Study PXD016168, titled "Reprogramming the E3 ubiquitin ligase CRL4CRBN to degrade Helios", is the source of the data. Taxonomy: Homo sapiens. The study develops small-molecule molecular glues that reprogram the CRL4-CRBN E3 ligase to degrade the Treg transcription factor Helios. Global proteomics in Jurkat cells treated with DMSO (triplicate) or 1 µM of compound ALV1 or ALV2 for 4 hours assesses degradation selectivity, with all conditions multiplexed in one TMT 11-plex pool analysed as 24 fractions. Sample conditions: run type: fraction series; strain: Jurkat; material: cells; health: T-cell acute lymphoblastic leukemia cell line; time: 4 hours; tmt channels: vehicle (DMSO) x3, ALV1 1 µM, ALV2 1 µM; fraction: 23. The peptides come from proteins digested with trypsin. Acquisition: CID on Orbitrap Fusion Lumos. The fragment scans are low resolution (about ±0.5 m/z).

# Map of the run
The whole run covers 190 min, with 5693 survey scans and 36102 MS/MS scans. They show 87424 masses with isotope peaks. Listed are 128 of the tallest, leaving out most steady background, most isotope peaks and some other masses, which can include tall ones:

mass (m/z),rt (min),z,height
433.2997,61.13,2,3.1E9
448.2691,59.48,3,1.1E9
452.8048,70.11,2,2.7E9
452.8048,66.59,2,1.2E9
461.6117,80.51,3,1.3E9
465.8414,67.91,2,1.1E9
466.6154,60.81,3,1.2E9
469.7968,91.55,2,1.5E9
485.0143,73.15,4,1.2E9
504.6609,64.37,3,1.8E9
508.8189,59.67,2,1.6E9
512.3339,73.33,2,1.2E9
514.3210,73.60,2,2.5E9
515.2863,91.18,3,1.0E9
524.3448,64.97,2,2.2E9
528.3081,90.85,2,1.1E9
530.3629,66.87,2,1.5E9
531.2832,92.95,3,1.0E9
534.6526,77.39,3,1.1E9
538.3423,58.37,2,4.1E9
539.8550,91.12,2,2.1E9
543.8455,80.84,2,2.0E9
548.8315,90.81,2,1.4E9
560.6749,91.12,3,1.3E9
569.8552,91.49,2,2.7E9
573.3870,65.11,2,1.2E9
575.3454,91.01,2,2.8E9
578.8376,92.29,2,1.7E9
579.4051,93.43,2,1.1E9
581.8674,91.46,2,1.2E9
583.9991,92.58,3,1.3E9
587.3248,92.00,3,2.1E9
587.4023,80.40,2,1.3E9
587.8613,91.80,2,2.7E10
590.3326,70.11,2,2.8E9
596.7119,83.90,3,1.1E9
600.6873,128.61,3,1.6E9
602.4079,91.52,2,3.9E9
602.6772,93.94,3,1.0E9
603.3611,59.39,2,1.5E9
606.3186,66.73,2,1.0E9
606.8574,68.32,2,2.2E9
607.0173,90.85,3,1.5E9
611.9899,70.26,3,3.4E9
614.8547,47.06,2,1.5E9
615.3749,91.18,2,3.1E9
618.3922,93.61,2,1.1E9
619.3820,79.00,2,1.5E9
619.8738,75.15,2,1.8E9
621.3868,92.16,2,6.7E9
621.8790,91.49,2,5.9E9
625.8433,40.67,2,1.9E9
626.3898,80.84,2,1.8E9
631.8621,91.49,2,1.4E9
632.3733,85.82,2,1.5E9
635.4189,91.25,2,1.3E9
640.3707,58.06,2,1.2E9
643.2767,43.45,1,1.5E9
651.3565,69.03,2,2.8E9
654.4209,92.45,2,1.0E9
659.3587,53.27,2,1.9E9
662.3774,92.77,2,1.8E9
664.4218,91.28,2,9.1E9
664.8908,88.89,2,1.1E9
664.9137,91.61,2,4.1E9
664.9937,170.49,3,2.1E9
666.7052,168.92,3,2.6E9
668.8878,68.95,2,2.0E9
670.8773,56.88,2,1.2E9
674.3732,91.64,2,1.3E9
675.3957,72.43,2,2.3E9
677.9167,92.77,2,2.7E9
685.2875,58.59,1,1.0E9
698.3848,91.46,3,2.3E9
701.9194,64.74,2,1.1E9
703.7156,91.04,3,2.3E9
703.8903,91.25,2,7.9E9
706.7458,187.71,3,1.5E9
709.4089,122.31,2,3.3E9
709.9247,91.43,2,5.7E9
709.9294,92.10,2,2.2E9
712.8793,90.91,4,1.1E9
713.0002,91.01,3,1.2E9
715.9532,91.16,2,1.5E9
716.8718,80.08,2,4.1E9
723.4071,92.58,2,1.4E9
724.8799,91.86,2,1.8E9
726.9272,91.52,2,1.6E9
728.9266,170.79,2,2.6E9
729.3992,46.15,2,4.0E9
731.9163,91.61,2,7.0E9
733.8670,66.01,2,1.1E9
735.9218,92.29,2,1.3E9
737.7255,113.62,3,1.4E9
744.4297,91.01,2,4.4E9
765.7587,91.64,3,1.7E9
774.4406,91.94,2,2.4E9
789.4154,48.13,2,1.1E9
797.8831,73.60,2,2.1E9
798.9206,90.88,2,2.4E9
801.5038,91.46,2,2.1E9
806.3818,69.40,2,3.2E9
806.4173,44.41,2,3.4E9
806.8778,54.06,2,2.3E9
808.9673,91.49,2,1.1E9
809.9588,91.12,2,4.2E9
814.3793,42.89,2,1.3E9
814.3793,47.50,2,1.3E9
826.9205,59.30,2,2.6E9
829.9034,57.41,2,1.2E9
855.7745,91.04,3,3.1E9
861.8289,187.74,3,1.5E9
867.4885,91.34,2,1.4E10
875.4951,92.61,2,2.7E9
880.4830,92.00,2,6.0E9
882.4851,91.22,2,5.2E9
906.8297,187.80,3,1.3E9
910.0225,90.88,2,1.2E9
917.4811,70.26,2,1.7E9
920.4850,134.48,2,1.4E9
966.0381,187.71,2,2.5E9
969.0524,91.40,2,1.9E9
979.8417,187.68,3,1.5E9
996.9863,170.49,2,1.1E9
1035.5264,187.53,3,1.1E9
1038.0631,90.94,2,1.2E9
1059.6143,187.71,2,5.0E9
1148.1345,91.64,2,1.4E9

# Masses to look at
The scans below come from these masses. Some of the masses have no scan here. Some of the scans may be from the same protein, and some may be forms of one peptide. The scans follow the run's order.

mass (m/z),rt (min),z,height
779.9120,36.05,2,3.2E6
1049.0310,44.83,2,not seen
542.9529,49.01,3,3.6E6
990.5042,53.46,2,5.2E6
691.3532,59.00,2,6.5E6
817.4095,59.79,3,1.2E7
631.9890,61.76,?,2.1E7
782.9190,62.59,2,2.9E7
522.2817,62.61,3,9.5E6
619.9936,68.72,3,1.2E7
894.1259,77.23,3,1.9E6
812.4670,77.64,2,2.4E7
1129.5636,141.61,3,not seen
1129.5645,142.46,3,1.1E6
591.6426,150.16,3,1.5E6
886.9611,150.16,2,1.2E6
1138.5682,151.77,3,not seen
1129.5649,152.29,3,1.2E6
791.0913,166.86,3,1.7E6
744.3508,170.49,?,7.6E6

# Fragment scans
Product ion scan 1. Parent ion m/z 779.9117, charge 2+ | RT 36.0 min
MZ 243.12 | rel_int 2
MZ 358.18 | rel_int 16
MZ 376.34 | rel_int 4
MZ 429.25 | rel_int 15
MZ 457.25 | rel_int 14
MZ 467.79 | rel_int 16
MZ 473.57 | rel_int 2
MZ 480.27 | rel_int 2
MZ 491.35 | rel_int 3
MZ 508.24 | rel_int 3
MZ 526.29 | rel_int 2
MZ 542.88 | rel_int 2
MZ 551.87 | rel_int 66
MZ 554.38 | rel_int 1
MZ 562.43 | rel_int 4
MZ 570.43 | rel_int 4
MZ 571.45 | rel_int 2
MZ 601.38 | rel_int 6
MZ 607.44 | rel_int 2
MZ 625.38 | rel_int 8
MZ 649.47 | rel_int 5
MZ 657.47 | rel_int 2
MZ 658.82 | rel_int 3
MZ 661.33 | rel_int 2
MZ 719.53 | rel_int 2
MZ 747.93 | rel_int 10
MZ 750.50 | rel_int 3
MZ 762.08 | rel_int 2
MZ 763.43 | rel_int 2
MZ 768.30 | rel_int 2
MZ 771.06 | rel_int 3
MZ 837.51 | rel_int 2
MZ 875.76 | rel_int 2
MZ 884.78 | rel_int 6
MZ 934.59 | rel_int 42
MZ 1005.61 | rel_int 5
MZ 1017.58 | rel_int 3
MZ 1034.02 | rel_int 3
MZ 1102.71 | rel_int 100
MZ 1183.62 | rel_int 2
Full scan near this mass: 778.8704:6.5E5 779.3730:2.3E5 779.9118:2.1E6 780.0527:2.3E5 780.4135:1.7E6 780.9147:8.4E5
Matched peaks: 376.34 (y1), 491.35 (y2), 562.43 (y3), 649.47 (y4), 750.50 (y5), 934.59 (y7), 467.79 (y7 2+), 1005.61 (y8), 1102.71 (y9), 551.87 (y9 2+), 601.38 (y10 2+), 658.82 (y11 2+), 358.18 (b3), 457.25 (b4), 554.38 (b5), 625.38 (b6), 542.88 (y9-H2O 2+), 429.25 (a4), 771.06 (parent-H2O 2+)
Match: IEDVPAPSTSADK[TMT6plex] [0.99]

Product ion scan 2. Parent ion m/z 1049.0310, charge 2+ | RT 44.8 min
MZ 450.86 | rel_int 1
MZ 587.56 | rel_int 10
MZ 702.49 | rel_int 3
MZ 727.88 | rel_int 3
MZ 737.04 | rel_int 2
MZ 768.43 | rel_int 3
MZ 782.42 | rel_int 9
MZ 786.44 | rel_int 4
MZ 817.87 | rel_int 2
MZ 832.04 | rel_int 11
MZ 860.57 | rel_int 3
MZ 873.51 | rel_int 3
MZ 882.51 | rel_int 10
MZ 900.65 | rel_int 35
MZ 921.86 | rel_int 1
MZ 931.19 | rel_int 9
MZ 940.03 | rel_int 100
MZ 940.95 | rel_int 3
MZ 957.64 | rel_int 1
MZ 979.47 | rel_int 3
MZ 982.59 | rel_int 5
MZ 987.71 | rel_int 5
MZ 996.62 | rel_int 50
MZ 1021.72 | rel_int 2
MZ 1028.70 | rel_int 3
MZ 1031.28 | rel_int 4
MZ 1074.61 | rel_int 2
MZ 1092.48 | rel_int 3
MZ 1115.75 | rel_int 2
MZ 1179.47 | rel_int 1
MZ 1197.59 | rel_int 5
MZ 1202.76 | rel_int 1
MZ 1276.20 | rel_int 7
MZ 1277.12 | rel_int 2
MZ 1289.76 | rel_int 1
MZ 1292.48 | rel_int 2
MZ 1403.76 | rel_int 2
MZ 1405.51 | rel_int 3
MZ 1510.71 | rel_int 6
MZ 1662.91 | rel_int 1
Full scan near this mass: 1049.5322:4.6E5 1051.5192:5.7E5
Matched peaks: 982.59 (y9), 1197.59 (y12), 1510.71 (y15), 587.56 (b1), 900.65 (b4), 957.64 (b5), 1028.70 (b6), 1115.75 (b7), 1202.76 (b8), 1289.76 (b9), 1403.76 (b10), 702.49 (b10 2+), 782.42 (b11 2+), 1662.91 (b12), 832.04 (b12 2+), 940.03 (b14 2+), 996.62 (b15 2+), 768.43 (b3-NH3), 931.19 (b14-H2O 2+), 882.51 (b13 2+ or b4-H2O)
Match: [TMT6plex]-K[TMT6plex]PTDGASSSNC[Carbamidomethyl]VTDIS [0.99]

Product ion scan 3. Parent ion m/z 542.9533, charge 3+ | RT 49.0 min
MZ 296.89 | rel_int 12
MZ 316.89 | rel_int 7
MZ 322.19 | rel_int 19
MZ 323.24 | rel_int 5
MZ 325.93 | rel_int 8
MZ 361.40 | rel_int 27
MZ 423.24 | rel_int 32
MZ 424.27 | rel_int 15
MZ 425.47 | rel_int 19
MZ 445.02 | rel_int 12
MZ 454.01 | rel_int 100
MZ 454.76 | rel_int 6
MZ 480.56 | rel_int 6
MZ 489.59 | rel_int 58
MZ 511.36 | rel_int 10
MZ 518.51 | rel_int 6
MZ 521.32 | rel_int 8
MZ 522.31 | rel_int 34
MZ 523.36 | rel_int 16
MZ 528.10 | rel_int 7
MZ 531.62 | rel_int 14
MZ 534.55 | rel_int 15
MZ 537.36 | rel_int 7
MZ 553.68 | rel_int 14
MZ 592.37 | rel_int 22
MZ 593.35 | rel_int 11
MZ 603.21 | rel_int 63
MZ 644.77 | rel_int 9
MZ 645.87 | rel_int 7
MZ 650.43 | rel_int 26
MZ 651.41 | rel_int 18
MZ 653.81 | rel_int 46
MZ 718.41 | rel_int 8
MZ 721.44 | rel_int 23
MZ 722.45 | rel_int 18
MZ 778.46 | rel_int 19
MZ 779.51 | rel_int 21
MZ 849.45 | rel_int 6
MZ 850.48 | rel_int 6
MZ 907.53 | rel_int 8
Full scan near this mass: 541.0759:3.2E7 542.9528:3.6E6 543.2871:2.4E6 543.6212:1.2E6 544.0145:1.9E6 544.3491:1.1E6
Matched peaks: no ion series assigned
Match: no reliable match

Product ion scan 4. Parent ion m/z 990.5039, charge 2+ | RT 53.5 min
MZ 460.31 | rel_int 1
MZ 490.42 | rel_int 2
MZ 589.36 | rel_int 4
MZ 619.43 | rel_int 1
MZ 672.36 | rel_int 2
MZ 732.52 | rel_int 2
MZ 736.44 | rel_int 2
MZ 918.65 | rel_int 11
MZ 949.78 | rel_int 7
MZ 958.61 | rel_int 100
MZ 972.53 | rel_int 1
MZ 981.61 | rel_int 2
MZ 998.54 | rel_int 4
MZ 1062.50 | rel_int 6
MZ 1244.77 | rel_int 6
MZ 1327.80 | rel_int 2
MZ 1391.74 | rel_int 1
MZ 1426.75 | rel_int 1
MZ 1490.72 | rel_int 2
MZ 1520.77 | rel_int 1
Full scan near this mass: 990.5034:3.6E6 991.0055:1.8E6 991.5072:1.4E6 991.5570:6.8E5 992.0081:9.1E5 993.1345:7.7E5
Matched peaks: 490.42 (y2), 619.43 (y3), 732.52 (y4), 918.65 (y6), 1244.77 (y9), 460.31 (b2), 589.36 (b3), 736.44 (b4), 1062.50 (b7), 1490.72 (b11)
Match: [TMT6plex]-TEEM[Oxidation]PNDSVLENK[TMT6plex] [0.99]

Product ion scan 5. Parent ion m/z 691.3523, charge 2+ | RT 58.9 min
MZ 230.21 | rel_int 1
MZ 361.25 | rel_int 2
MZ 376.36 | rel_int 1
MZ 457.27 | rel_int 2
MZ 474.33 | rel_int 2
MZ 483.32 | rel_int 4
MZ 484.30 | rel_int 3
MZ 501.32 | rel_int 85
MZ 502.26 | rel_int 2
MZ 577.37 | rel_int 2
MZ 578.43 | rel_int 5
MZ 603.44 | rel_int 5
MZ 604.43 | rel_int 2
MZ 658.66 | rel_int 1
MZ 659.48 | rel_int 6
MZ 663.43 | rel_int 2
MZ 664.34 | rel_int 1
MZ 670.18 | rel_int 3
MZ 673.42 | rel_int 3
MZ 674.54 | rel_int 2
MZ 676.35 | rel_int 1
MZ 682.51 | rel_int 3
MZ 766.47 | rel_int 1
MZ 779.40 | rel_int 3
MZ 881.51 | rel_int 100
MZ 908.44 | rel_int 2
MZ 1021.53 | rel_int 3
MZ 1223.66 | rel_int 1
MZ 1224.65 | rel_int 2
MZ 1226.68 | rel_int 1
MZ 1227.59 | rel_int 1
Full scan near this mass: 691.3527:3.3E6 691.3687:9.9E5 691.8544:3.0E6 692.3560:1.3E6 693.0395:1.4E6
Matched peaks: 501.32 (y4), 779.40 (y6), 1021.53 (y8), 361.25 (b1), 474.33 (b2), 603.44 (b3), 766.47 (b4), 881.51 (b5), 483.32 (y4-H2O), 682.51 (parent-H2O 2+), 502.26 (y4 13C), 604.43 (b3 13C)
Match: [TMT6plex]-MLEYDPTQR [0.99]

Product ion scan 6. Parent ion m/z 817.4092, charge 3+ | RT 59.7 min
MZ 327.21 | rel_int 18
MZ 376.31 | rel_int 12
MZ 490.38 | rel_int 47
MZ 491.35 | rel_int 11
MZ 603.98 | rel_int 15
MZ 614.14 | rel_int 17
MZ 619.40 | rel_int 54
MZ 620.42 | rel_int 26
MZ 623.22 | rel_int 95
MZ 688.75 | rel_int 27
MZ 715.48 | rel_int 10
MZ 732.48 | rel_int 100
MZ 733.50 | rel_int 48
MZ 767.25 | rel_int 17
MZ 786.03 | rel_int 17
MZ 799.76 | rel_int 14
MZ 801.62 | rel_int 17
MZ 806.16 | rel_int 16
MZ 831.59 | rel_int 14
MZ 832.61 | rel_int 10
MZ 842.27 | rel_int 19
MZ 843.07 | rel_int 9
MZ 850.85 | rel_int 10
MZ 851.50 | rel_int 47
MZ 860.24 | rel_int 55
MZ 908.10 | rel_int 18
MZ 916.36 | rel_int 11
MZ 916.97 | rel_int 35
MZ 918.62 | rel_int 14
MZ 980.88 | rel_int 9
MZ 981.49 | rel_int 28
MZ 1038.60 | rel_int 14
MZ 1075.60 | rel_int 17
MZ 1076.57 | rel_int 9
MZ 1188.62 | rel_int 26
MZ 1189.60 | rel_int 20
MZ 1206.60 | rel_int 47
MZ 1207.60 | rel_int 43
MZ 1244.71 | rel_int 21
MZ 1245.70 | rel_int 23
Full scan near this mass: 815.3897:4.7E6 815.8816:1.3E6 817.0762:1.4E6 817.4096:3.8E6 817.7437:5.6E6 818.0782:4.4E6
Against scan 4, this peptide measures about 470.21 Da heavier. Recurring here: that scan's y2, y3, y4, y6 and y9. Shifted by that mass: that scan's b4 to 1206.60 (b8 here).
Matched peaks: 376.31 (y1), 490.38 (y2), 619.40 (y3), 732.48 (y4), 831.59 (y5), 918.62 (y6), 1244.71 (y9), 623.22 (y9 2+), 688.75 (y10 2+), 1075.60 (b7), 1206.60 (b8), 603.98 (b8 2+), 767.25 (b11 2+), 860.24 (b13 2+), 916.36 (b14 2+), 980.88 (b15 2+), 715.48 (y4-NH3), 1188.62 (b8-H2O), 801.62 (b12-H2O 2+), 491.35 (y2 13C), 620.42 (y3 13C), 733.50 (y4 13C), 1076.57 (b7 13C), 1189.60 (b8-H2O 13C), 1207.60 (b8 13C)
Match: ENDK[TMT6plex]TEEMPNDSVLENK[TMT6plex] [0.99]

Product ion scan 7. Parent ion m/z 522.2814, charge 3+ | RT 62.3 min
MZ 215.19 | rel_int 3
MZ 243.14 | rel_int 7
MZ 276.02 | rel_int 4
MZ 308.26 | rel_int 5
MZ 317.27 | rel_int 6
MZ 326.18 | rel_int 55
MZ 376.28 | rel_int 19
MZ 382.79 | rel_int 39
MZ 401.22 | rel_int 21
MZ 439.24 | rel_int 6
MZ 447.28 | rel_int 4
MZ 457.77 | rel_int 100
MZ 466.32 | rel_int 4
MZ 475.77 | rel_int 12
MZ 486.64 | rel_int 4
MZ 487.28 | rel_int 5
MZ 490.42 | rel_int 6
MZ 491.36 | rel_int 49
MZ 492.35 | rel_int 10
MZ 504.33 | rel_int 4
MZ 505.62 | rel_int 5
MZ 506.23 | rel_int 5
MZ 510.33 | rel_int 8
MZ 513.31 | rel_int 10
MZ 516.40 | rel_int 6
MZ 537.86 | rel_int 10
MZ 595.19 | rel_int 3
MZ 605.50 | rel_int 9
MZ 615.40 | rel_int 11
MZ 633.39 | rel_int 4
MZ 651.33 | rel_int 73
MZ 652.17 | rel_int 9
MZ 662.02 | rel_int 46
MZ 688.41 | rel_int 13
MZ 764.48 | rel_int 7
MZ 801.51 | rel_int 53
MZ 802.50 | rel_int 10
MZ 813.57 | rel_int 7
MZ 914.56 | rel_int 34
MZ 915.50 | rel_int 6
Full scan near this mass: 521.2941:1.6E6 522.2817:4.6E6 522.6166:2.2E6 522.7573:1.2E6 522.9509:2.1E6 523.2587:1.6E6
Matched peaks: 376.28 (y1), 491.36 (y2), 651.33 (y3), 326.18 (y3 2+), 764.48 (y4), 382.79 (y4 2+), 439.24 (y5 2+), 688.41 (b4), 801.51 (b5), 401.22 (b5 2+), 914.56 (b6), 457.77 (b6 2+), 537.86 (b7 2+), 633.39 (y3-H2O), 516.40 (parent-H2O 3+), 492.35 (y2 13C), 652.17 (y3 13C), 802.50 (b5 13C), 915.50 (b6 13C)
Match: [TMT6plex]-EEAEIIC[Carbamidomethyl]DK[TMT6plex] [0.99]

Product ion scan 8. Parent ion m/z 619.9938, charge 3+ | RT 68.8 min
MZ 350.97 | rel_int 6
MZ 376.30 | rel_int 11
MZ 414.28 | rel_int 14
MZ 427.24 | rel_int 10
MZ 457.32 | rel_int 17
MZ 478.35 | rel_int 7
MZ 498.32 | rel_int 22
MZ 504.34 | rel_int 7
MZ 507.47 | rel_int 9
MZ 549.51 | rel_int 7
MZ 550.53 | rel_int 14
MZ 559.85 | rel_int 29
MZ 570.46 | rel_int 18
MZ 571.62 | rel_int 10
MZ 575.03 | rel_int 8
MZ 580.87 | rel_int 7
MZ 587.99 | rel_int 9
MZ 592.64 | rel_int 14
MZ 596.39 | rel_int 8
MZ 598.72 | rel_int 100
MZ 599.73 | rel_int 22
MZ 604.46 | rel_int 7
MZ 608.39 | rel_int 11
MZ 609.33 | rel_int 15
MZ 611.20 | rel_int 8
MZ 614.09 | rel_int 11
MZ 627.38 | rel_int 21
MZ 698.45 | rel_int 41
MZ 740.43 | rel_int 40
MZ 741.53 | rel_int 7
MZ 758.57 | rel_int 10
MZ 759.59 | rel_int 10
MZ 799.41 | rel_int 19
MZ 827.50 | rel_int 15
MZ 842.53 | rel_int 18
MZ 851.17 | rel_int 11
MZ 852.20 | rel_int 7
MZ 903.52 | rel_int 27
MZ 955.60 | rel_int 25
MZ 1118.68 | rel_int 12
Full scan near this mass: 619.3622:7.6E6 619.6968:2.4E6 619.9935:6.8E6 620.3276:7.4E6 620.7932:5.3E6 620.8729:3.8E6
Matched peaks: 427.24 (y3), 498.32 (y4), 627.38 (y5), 740.43 (y6), 903.52 (y7), 580.87 (y9 2+), 758.57 (y12 2+), 457.32 (b2), 570.46 (b3), 698.45 (b4), 827.50 (b5), 414.28 (b5 2+), 955.60 (b6), 478.35 (b6 2+), 1118.68 (b7), 559.85 (b7 2+), 842.53 (b12 2+), 609.33 (y5-H2O), 507.47 (y8-H2O 2+), 614.09 (parent-H2O 3+), 741.53 (y6 13C)
Match: [TMT6plex]-LNLQEQYLEAHDR [0.99]

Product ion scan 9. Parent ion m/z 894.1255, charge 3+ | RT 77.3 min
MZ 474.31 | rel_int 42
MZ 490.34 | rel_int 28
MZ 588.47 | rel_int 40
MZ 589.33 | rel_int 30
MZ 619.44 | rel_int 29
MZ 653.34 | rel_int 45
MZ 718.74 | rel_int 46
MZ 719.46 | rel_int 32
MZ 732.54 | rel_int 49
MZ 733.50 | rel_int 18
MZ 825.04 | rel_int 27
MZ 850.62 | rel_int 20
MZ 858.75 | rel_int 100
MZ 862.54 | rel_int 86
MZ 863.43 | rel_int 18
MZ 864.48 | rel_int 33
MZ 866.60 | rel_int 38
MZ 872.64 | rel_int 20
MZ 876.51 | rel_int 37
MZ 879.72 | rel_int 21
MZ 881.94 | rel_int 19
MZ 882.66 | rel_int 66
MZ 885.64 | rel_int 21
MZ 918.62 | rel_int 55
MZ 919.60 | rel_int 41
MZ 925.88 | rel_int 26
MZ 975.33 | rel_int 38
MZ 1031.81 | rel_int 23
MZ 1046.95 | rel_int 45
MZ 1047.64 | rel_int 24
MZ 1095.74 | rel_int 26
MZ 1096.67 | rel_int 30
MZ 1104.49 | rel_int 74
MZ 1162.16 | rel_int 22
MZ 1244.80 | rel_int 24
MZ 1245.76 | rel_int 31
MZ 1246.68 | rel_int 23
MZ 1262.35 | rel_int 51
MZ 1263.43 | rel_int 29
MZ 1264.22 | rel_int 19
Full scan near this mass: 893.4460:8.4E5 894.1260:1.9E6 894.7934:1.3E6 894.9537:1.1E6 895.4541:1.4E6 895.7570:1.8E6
Compared with scan 6, this peptide measures about 230.15 Da heavier. The peaks in common include that scan's y2, y3, y4, y6 and y9. Shifted by that mass, divided by the ion's charge: that scan's b8 2+ to 718.74, b11 2+ to 881.94, b13 2+ to 975.33, b14 2+ to 1031.81.
Matched peaks: 490.34 (y2), 619.44 (y3), 732.54 (y4), 918.62 (y6), 1244.80 (y9), 1046.95 (y14 2+), 1104.49 (y15 2+), 474.31 (b2), 1047.64 (b5), 653.34 (b7 2+), 718.74 (b8 2+), 881.94 (b11 2+), 925.88 (b12 2+), 975.33 (b13 2+), 1031.81 (b14 2+), 733.50 (y4 13C), 919.60 (y6 13C)
Match: [TMT6plex]-EN[Deamidated]DK[TMT6plex]TEEMPNDSVLENK[TMT6plex] [0.90]

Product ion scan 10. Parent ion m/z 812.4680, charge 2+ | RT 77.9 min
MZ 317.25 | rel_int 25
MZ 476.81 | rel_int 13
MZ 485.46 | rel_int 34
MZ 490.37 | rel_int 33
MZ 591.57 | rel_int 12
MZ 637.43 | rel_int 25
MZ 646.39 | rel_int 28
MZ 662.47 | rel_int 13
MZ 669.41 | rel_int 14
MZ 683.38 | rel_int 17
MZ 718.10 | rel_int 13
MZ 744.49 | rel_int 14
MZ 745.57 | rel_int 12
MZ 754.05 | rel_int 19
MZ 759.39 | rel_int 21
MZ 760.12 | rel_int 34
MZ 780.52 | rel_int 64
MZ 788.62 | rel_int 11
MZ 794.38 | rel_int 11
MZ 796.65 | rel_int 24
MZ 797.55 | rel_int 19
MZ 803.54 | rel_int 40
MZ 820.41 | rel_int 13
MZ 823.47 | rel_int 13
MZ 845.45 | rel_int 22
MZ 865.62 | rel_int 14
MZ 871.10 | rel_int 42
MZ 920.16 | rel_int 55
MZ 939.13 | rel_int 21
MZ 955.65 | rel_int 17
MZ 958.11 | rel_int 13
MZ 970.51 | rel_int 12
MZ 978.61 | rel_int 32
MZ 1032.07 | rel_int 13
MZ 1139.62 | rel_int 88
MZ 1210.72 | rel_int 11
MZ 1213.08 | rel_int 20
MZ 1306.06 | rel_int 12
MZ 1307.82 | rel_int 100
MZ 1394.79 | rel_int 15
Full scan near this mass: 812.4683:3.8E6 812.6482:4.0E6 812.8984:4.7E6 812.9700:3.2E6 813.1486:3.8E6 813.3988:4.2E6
Matched peaks: 646.39 (y6), 759.39 (y7), 955.65 (y9), 1139.62 (y11), 1210.72 (y12), 1307.82 (y13), 317.25 (b1), 485.46 (b3), 669.41 (b5), 865.62 (b7), 978.61 (b8), 803.54 (parent-H2O 2+)
Match: [TMT6plex]-SPAPSPVLPSSSLR [0.90]

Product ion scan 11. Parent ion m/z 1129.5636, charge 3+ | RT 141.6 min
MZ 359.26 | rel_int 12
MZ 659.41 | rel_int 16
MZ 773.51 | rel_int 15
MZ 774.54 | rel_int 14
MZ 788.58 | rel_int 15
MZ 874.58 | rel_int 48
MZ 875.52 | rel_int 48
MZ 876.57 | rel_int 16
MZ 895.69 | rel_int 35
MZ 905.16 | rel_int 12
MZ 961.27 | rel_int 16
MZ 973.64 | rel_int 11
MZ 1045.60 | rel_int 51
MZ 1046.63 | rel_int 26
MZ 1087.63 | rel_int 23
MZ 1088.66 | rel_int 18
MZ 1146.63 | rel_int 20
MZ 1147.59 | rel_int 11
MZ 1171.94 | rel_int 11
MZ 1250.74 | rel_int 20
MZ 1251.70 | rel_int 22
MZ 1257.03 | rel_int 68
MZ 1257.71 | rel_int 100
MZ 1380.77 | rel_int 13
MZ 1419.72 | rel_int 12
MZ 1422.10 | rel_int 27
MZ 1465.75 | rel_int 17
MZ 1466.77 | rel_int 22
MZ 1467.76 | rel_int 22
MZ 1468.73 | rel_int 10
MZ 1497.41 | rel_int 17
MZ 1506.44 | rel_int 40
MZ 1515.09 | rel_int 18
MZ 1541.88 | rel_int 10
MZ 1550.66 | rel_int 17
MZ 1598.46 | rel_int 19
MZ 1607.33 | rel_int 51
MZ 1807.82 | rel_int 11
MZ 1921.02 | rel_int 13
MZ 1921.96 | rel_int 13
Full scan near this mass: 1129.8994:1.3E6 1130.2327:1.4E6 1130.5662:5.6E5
Matched peaks: 659.41 (y6), 773.51 (y7), 874.58 (y8), 973.64 (y9), 1087.63 (y10), 1250.74 (y11), 1466.77 (y13), 1419.72 (b12), 1807.82 (b16), 1921.02 (b17), 961.27 (b17 2+), 1257.03 (b22 2+), 1422.10 (b25 2+), 1550.66 (b28 2+), 895.69 (b16-H2O 2+), 359.26 (y3 or b1), 1515.09 (y29 2+ or b27 2+), 1088.66 (y10 13C), 1467.76 (y13 13C), 1921.96 (b17 13C)
Match: [TMT6plex]-Q[Deamidated]TAEESGITNSASSTLLSEYNVTNNSVALR [0.65]; alternatively [TMT6plex]-QTAEESGITN[Deamidated]SASSTLLSEYNVTNNSVALR [0.15]; alternatively anything else [0.20]
These differ only in where the modification sits.

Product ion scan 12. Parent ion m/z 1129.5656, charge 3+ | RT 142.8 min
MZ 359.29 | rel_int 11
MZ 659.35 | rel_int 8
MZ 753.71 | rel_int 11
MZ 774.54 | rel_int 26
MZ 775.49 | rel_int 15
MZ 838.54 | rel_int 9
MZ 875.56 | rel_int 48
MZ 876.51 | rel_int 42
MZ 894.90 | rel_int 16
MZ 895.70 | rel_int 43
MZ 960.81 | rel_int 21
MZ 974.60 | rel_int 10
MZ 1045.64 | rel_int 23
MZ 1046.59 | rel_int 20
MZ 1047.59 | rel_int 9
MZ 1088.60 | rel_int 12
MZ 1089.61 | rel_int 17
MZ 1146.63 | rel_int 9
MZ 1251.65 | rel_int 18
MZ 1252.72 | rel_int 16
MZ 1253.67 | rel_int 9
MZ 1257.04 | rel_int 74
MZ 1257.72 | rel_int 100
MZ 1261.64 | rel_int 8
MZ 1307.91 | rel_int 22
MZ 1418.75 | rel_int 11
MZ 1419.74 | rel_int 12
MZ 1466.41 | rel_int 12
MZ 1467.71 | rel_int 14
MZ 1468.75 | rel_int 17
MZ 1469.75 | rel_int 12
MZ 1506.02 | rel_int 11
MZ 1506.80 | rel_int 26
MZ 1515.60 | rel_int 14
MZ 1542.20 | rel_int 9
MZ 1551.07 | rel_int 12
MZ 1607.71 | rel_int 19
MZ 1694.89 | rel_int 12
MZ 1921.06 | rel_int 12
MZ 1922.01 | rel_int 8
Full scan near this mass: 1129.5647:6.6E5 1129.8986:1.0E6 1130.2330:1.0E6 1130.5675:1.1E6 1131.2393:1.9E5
Matched peaks: 359.29 (y3), 774.54 (y7), 974.60 (y9), 1088.60 (y10), 1251.65 (y11), 1467.71 (y13), 1515.60 (y29 2+), 659.35 (b4), 1045.64 (b8), 1146.63 (b9), 1418.75 (b12), 960.81 (b17 2+), 838.54 (b15-H2O 2+ or y15-H2O 2+), 875.56 (y8 or b6), 1257.04 (y24 2+ or b22 2+), 1506.02 (b27-H2O 2+ or b13), 775.49 (y7 13C), 1252.72 (y11 13C), 1419.74 (b12 13C)
Match: [TMT6plex]-QTAEESGITNSASSTLLSEYNVTNN[Deamidated]SVALR [0.45]; alternatively [TMT6plex]-QTAEESGITNSASSTLLSEYNVTN[Deamidated]NSVALR [0.40]; alternatively anything else [0.15]
These differ only in where the modification sits.

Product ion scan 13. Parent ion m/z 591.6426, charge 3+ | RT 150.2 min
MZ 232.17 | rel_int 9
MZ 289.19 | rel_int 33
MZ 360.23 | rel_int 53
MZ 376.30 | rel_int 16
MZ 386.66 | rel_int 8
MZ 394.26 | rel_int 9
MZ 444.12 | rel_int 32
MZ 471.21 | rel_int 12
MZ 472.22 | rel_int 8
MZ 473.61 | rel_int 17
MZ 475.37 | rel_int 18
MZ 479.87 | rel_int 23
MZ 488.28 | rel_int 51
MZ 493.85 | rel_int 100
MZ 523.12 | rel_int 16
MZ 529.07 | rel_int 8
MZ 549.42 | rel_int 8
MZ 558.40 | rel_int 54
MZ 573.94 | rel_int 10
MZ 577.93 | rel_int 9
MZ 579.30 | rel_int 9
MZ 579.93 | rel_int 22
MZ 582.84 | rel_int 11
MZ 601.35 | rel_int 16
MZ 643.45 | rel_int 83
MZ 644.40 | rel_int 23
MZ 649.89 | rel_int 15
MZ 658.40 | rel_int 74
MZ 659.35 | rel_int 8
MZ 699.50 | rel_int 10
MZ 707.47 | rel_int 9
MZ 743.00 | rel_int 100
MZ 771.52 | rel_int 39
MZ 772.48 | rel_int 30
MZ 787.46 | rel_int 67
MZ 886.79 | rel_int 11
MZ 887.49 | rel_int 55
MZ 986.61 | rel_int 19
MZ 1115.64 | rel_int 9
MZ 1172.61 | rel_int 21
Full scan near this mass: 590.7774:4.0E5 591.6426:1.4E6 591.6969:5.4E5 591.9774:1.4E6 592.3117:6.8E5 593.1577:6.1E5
Matched peaks: 232.17 (y2), 289.19 (y3), 360.23 (y4), 488.28 (y5), 601.35 (y6), 658.40 (y7), 787.46 (y8), 394.26 (y8 2+), 444.12 (y9 2+), 386.66 (b4 2+), 887.49 (b5), 986.61 (b6), 493.85 (b6 2+), 1115.64 (b7), 558.40 (b7 2+), 1172.61 (b8), 643.45 (b9 2+), 707.47 (b10 2+), 743.00 (b11 2+), 771.52 (b12 2+), 471.21 (y5-NH3), 549.42 (b7-H2O 2+), 577.93 (b8-H2O 2+), 659.35 (y7 13C)
Match: [TMT6plex]-DWLQDVEGLQAGGR [0.99]

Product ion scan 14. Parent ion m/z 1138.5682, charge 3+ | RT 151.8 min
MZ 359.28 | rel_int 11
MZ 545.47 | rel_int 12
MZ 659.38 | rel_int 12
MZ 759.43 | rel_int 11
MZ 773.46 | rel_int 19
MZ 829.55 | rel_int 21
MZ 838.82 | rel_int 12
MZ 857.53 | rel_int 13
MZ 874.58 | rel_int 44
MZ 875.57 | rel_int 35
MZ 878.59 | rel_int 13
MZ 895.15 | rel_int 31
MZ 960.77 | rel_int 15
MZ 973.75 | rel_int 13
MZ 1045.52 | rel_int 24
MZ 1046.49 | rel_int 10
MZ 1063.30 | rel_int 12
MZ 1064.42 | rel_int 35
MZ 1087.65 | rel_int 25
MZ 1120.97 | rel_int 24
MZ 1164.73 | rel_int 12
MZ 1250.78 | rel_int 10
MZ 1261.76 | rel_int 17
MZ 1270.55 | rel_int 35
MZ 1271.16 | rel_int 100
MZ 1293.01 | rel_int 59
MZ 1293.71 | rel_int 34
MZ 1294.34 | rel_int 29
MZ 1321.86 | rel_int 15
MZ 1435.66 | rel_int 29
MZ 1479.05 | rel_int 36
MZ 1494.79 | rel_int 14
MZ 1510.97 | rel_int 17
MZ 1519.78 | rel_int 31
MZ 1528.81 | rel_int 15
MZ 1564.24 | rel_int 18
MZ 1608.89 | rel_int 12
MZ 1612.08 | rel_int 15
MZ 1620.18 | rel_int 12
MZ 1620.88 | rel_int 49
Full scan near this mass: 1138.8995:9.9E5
Matched peaks: no ion series assigned
Match: unknown

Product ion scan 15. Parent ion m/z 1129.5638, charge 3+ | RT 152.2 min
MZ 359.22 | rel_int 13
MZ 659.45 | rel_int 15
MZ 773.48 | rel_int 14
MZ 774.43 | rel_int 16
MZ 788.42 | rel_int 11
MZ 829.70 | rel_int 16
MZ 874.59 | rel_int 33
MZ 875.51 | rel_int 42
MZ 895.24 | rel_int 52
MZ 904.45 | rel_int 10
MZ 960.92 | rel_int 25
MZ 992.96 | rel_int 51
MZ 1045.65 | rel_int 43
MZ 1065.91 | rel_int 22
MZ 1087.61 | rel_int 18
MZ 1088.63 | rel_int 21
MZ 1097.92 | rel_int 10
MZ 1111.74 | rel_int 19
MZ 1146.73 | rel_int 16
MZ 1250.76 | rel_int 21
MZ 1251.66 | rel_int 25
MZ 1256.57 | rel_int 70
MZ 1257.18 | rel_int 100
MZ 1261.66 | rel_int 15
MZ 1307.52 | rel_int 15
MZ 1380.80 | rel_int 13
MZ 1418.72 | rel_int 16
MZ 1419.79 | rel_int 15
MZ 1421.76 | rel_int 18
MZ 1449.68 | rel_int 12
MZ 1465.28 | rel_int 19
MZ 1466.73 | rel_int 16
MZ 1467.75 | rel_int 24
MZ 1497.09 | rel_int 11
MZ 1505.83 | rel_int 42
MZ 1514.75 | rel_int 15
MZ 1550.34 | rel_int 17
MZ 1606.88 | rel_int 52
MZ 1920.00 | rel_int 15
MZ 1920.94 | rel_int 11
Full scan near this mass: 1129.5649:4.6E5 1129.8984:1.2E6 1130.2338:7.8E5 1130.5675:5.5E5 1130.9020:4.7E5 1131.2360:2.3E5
Matched peaks: 359.22 (y3), 773.48 (y7), 874.59 (y8), 1087.61 (y10), 1250.76 (y11), 1466.73 (y13), 1256.57 (y24 2+), 788.42 (b5), 875.51 (b6), 1045.65 (b8), 1146.73 (b9), 1261.66 (b10), 904.45 (b16 2+), 960.92 (b17 2+), 1307.52 (b23 2+), 1421.76 (b25 2+), 1514.75 (b27 2+), 1550.34 (b28 2+), 1606.88 (b29 2+), 1505.83 (b27-H2O 2+), 659.45 (y6 or b4)
Match: [TMT6plex]-QTAEESGITN[Deamidated]SASSTLLSEYNVTNNSVALR [0.75]; alternatively anything else [0.25]

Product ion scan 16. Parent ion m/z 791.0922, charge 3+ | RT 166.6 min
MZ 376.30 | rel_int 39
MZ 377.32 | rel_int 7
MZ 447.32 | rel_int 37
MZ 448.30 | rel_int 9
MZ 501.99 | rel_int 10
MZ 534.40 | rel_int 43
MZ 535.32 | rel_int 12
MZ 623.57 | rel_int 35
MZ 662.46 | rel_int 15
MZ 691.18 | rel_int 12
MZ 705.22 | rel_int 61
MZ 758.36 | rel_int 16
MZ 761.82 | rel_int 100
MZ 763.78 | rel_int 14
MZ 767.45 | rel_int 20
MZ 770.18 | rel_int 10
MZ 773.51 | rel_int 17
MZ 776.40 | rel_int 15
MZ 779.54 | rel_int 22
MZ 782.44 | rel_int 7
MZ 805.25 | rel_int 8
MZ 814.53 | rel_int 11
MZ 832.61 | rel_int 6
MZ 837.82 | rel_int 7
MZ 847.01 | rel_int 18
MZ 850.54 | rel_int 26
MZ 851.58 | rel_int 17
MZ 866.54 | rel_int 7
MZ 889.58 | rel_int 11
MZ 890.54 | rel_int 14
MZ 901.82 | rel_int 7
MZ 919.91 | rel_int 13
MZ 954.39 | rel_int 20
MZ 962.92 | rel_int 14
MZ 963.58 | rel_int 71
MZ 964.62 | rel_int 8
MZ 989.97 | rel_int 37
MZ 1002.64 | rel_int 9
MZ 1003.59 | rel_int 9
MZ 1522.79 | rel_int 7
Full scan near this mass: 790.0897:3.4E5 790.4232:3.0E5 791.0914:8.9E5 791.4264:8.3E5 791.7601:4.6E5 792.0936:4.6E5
Matched peaks: 376.30 (y1), 447.32 (y2), 534.40 (y3), 662.46 (y4), 850.54 (y6), 963.58 (y7), 776.40 (b5), 889.58 (b6), 1002.64 (b7), 501.99 (b7 2+), 623.57 (b9 2+), 761.82 (b11 2+), 805.25 (b12 2+), 919.91 (b14 2+), 962.92 (b15 2+), 832.61 (y6-H2O), 758.36 (b5-H2O), 705.22 (b10 2+ or b4), 448.30 (y2 13C), 535.32 (y3 13C), 851.58 (y6 13C), 964.62 (y7 13C)
Match: [TMT6plex]-M[Oxidation]EAQALLQDYISTQSAK[TMT6plex] [0.99]

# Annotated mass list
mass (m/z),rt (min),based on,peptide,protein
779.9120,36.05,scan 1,IEDVPAPSTSADK[TMT6plex],NASP
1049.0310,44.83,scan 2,[TMT6plex]-K[TMT6plex]PTDGASSSNC[Carbamidomethyl]VTDIS,NASP
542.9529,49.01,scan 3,unlabelled,-
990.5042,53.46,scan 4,[TMT6plex]-TEEM[Oxidation]PNDSVLENK[TMT6plex],NASP
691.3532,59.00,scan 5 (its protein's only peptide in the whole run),[TMT6plex]-MLEYDPTQR,CLK4 (rests on one peptide)
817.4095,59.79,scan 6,ENDK[TMT6plex]TEEMPNDSVLENK[TMT6plex],NASP
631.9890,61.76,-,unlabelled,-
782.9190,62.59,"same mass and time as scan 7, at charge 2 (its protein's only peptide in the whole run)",[TMT6plex]-EEAEIIC[Carbamidomethyl]DK[TMT6plex],NANP (rests on one peptide)
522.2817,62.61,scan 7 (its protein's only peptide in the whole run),[TMT6plex]-EEAEIIC[Carbamidomethyl]DK[TMT6plex],NANP (rests on one peptide)
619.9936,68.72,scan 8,[TMT6plex]-LNLQEQYLEAHDR,NASP
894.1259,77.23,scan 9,[TMT6plex]-EN[Deamidated]DK[TMT6plex]TEEMPNDSVLENK[TMT6plex],NASP
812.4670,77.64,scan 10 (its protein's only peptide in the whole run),[TMT6plex]-SPAPSPVLPSSSLR,CUL9 (rests on one peptide)
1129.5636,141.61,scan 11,[TMT6plex]-Q[Deamidated]TAEESGITNSASSTLLSEYNVTNNSVALR (uncertain),"CDC5L, if the peptide is right"
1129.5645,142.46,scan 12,[TMT6plex]-QTAEESGITNSASSTLLSEYNVTNN[Deamidated]SVALR (site uncertain),CDC5L
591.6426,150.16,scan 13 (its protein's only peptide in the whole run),[TMT6plex]-DWLQDVEGLQAGGR,KDM5B (rests on one peptide)
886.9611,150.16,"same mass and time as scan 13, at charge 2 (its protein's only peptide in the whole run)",[TMT6plex]-DWLQDVEGLQAGGR,KDM5B (rests on one peptide)
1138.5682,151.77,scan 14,unlabelled,-
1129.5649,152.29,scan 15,[TMT6plex]-QTAEESGITN[Deamidated]SASSTLLSEYNVTNNSVALR (uncertain),"CDC5L, if the peptide is right"
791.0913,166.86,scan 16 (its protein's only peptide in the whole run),[TMT6plex]-M[Oxidation]EAQALLQDYISTQSAK[TMT6plex],AARSD1 (rests on one peptide)
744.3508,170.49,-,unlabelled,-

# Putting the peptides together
- Scans 1, 2, 4, 6, 8 and 9: 5 peptides of Nuclear autoantigenic sperm protein (NASP, P49321). These scans cover residues 21-33, 486-502, 569-581 and 698-713 of its 788 residues.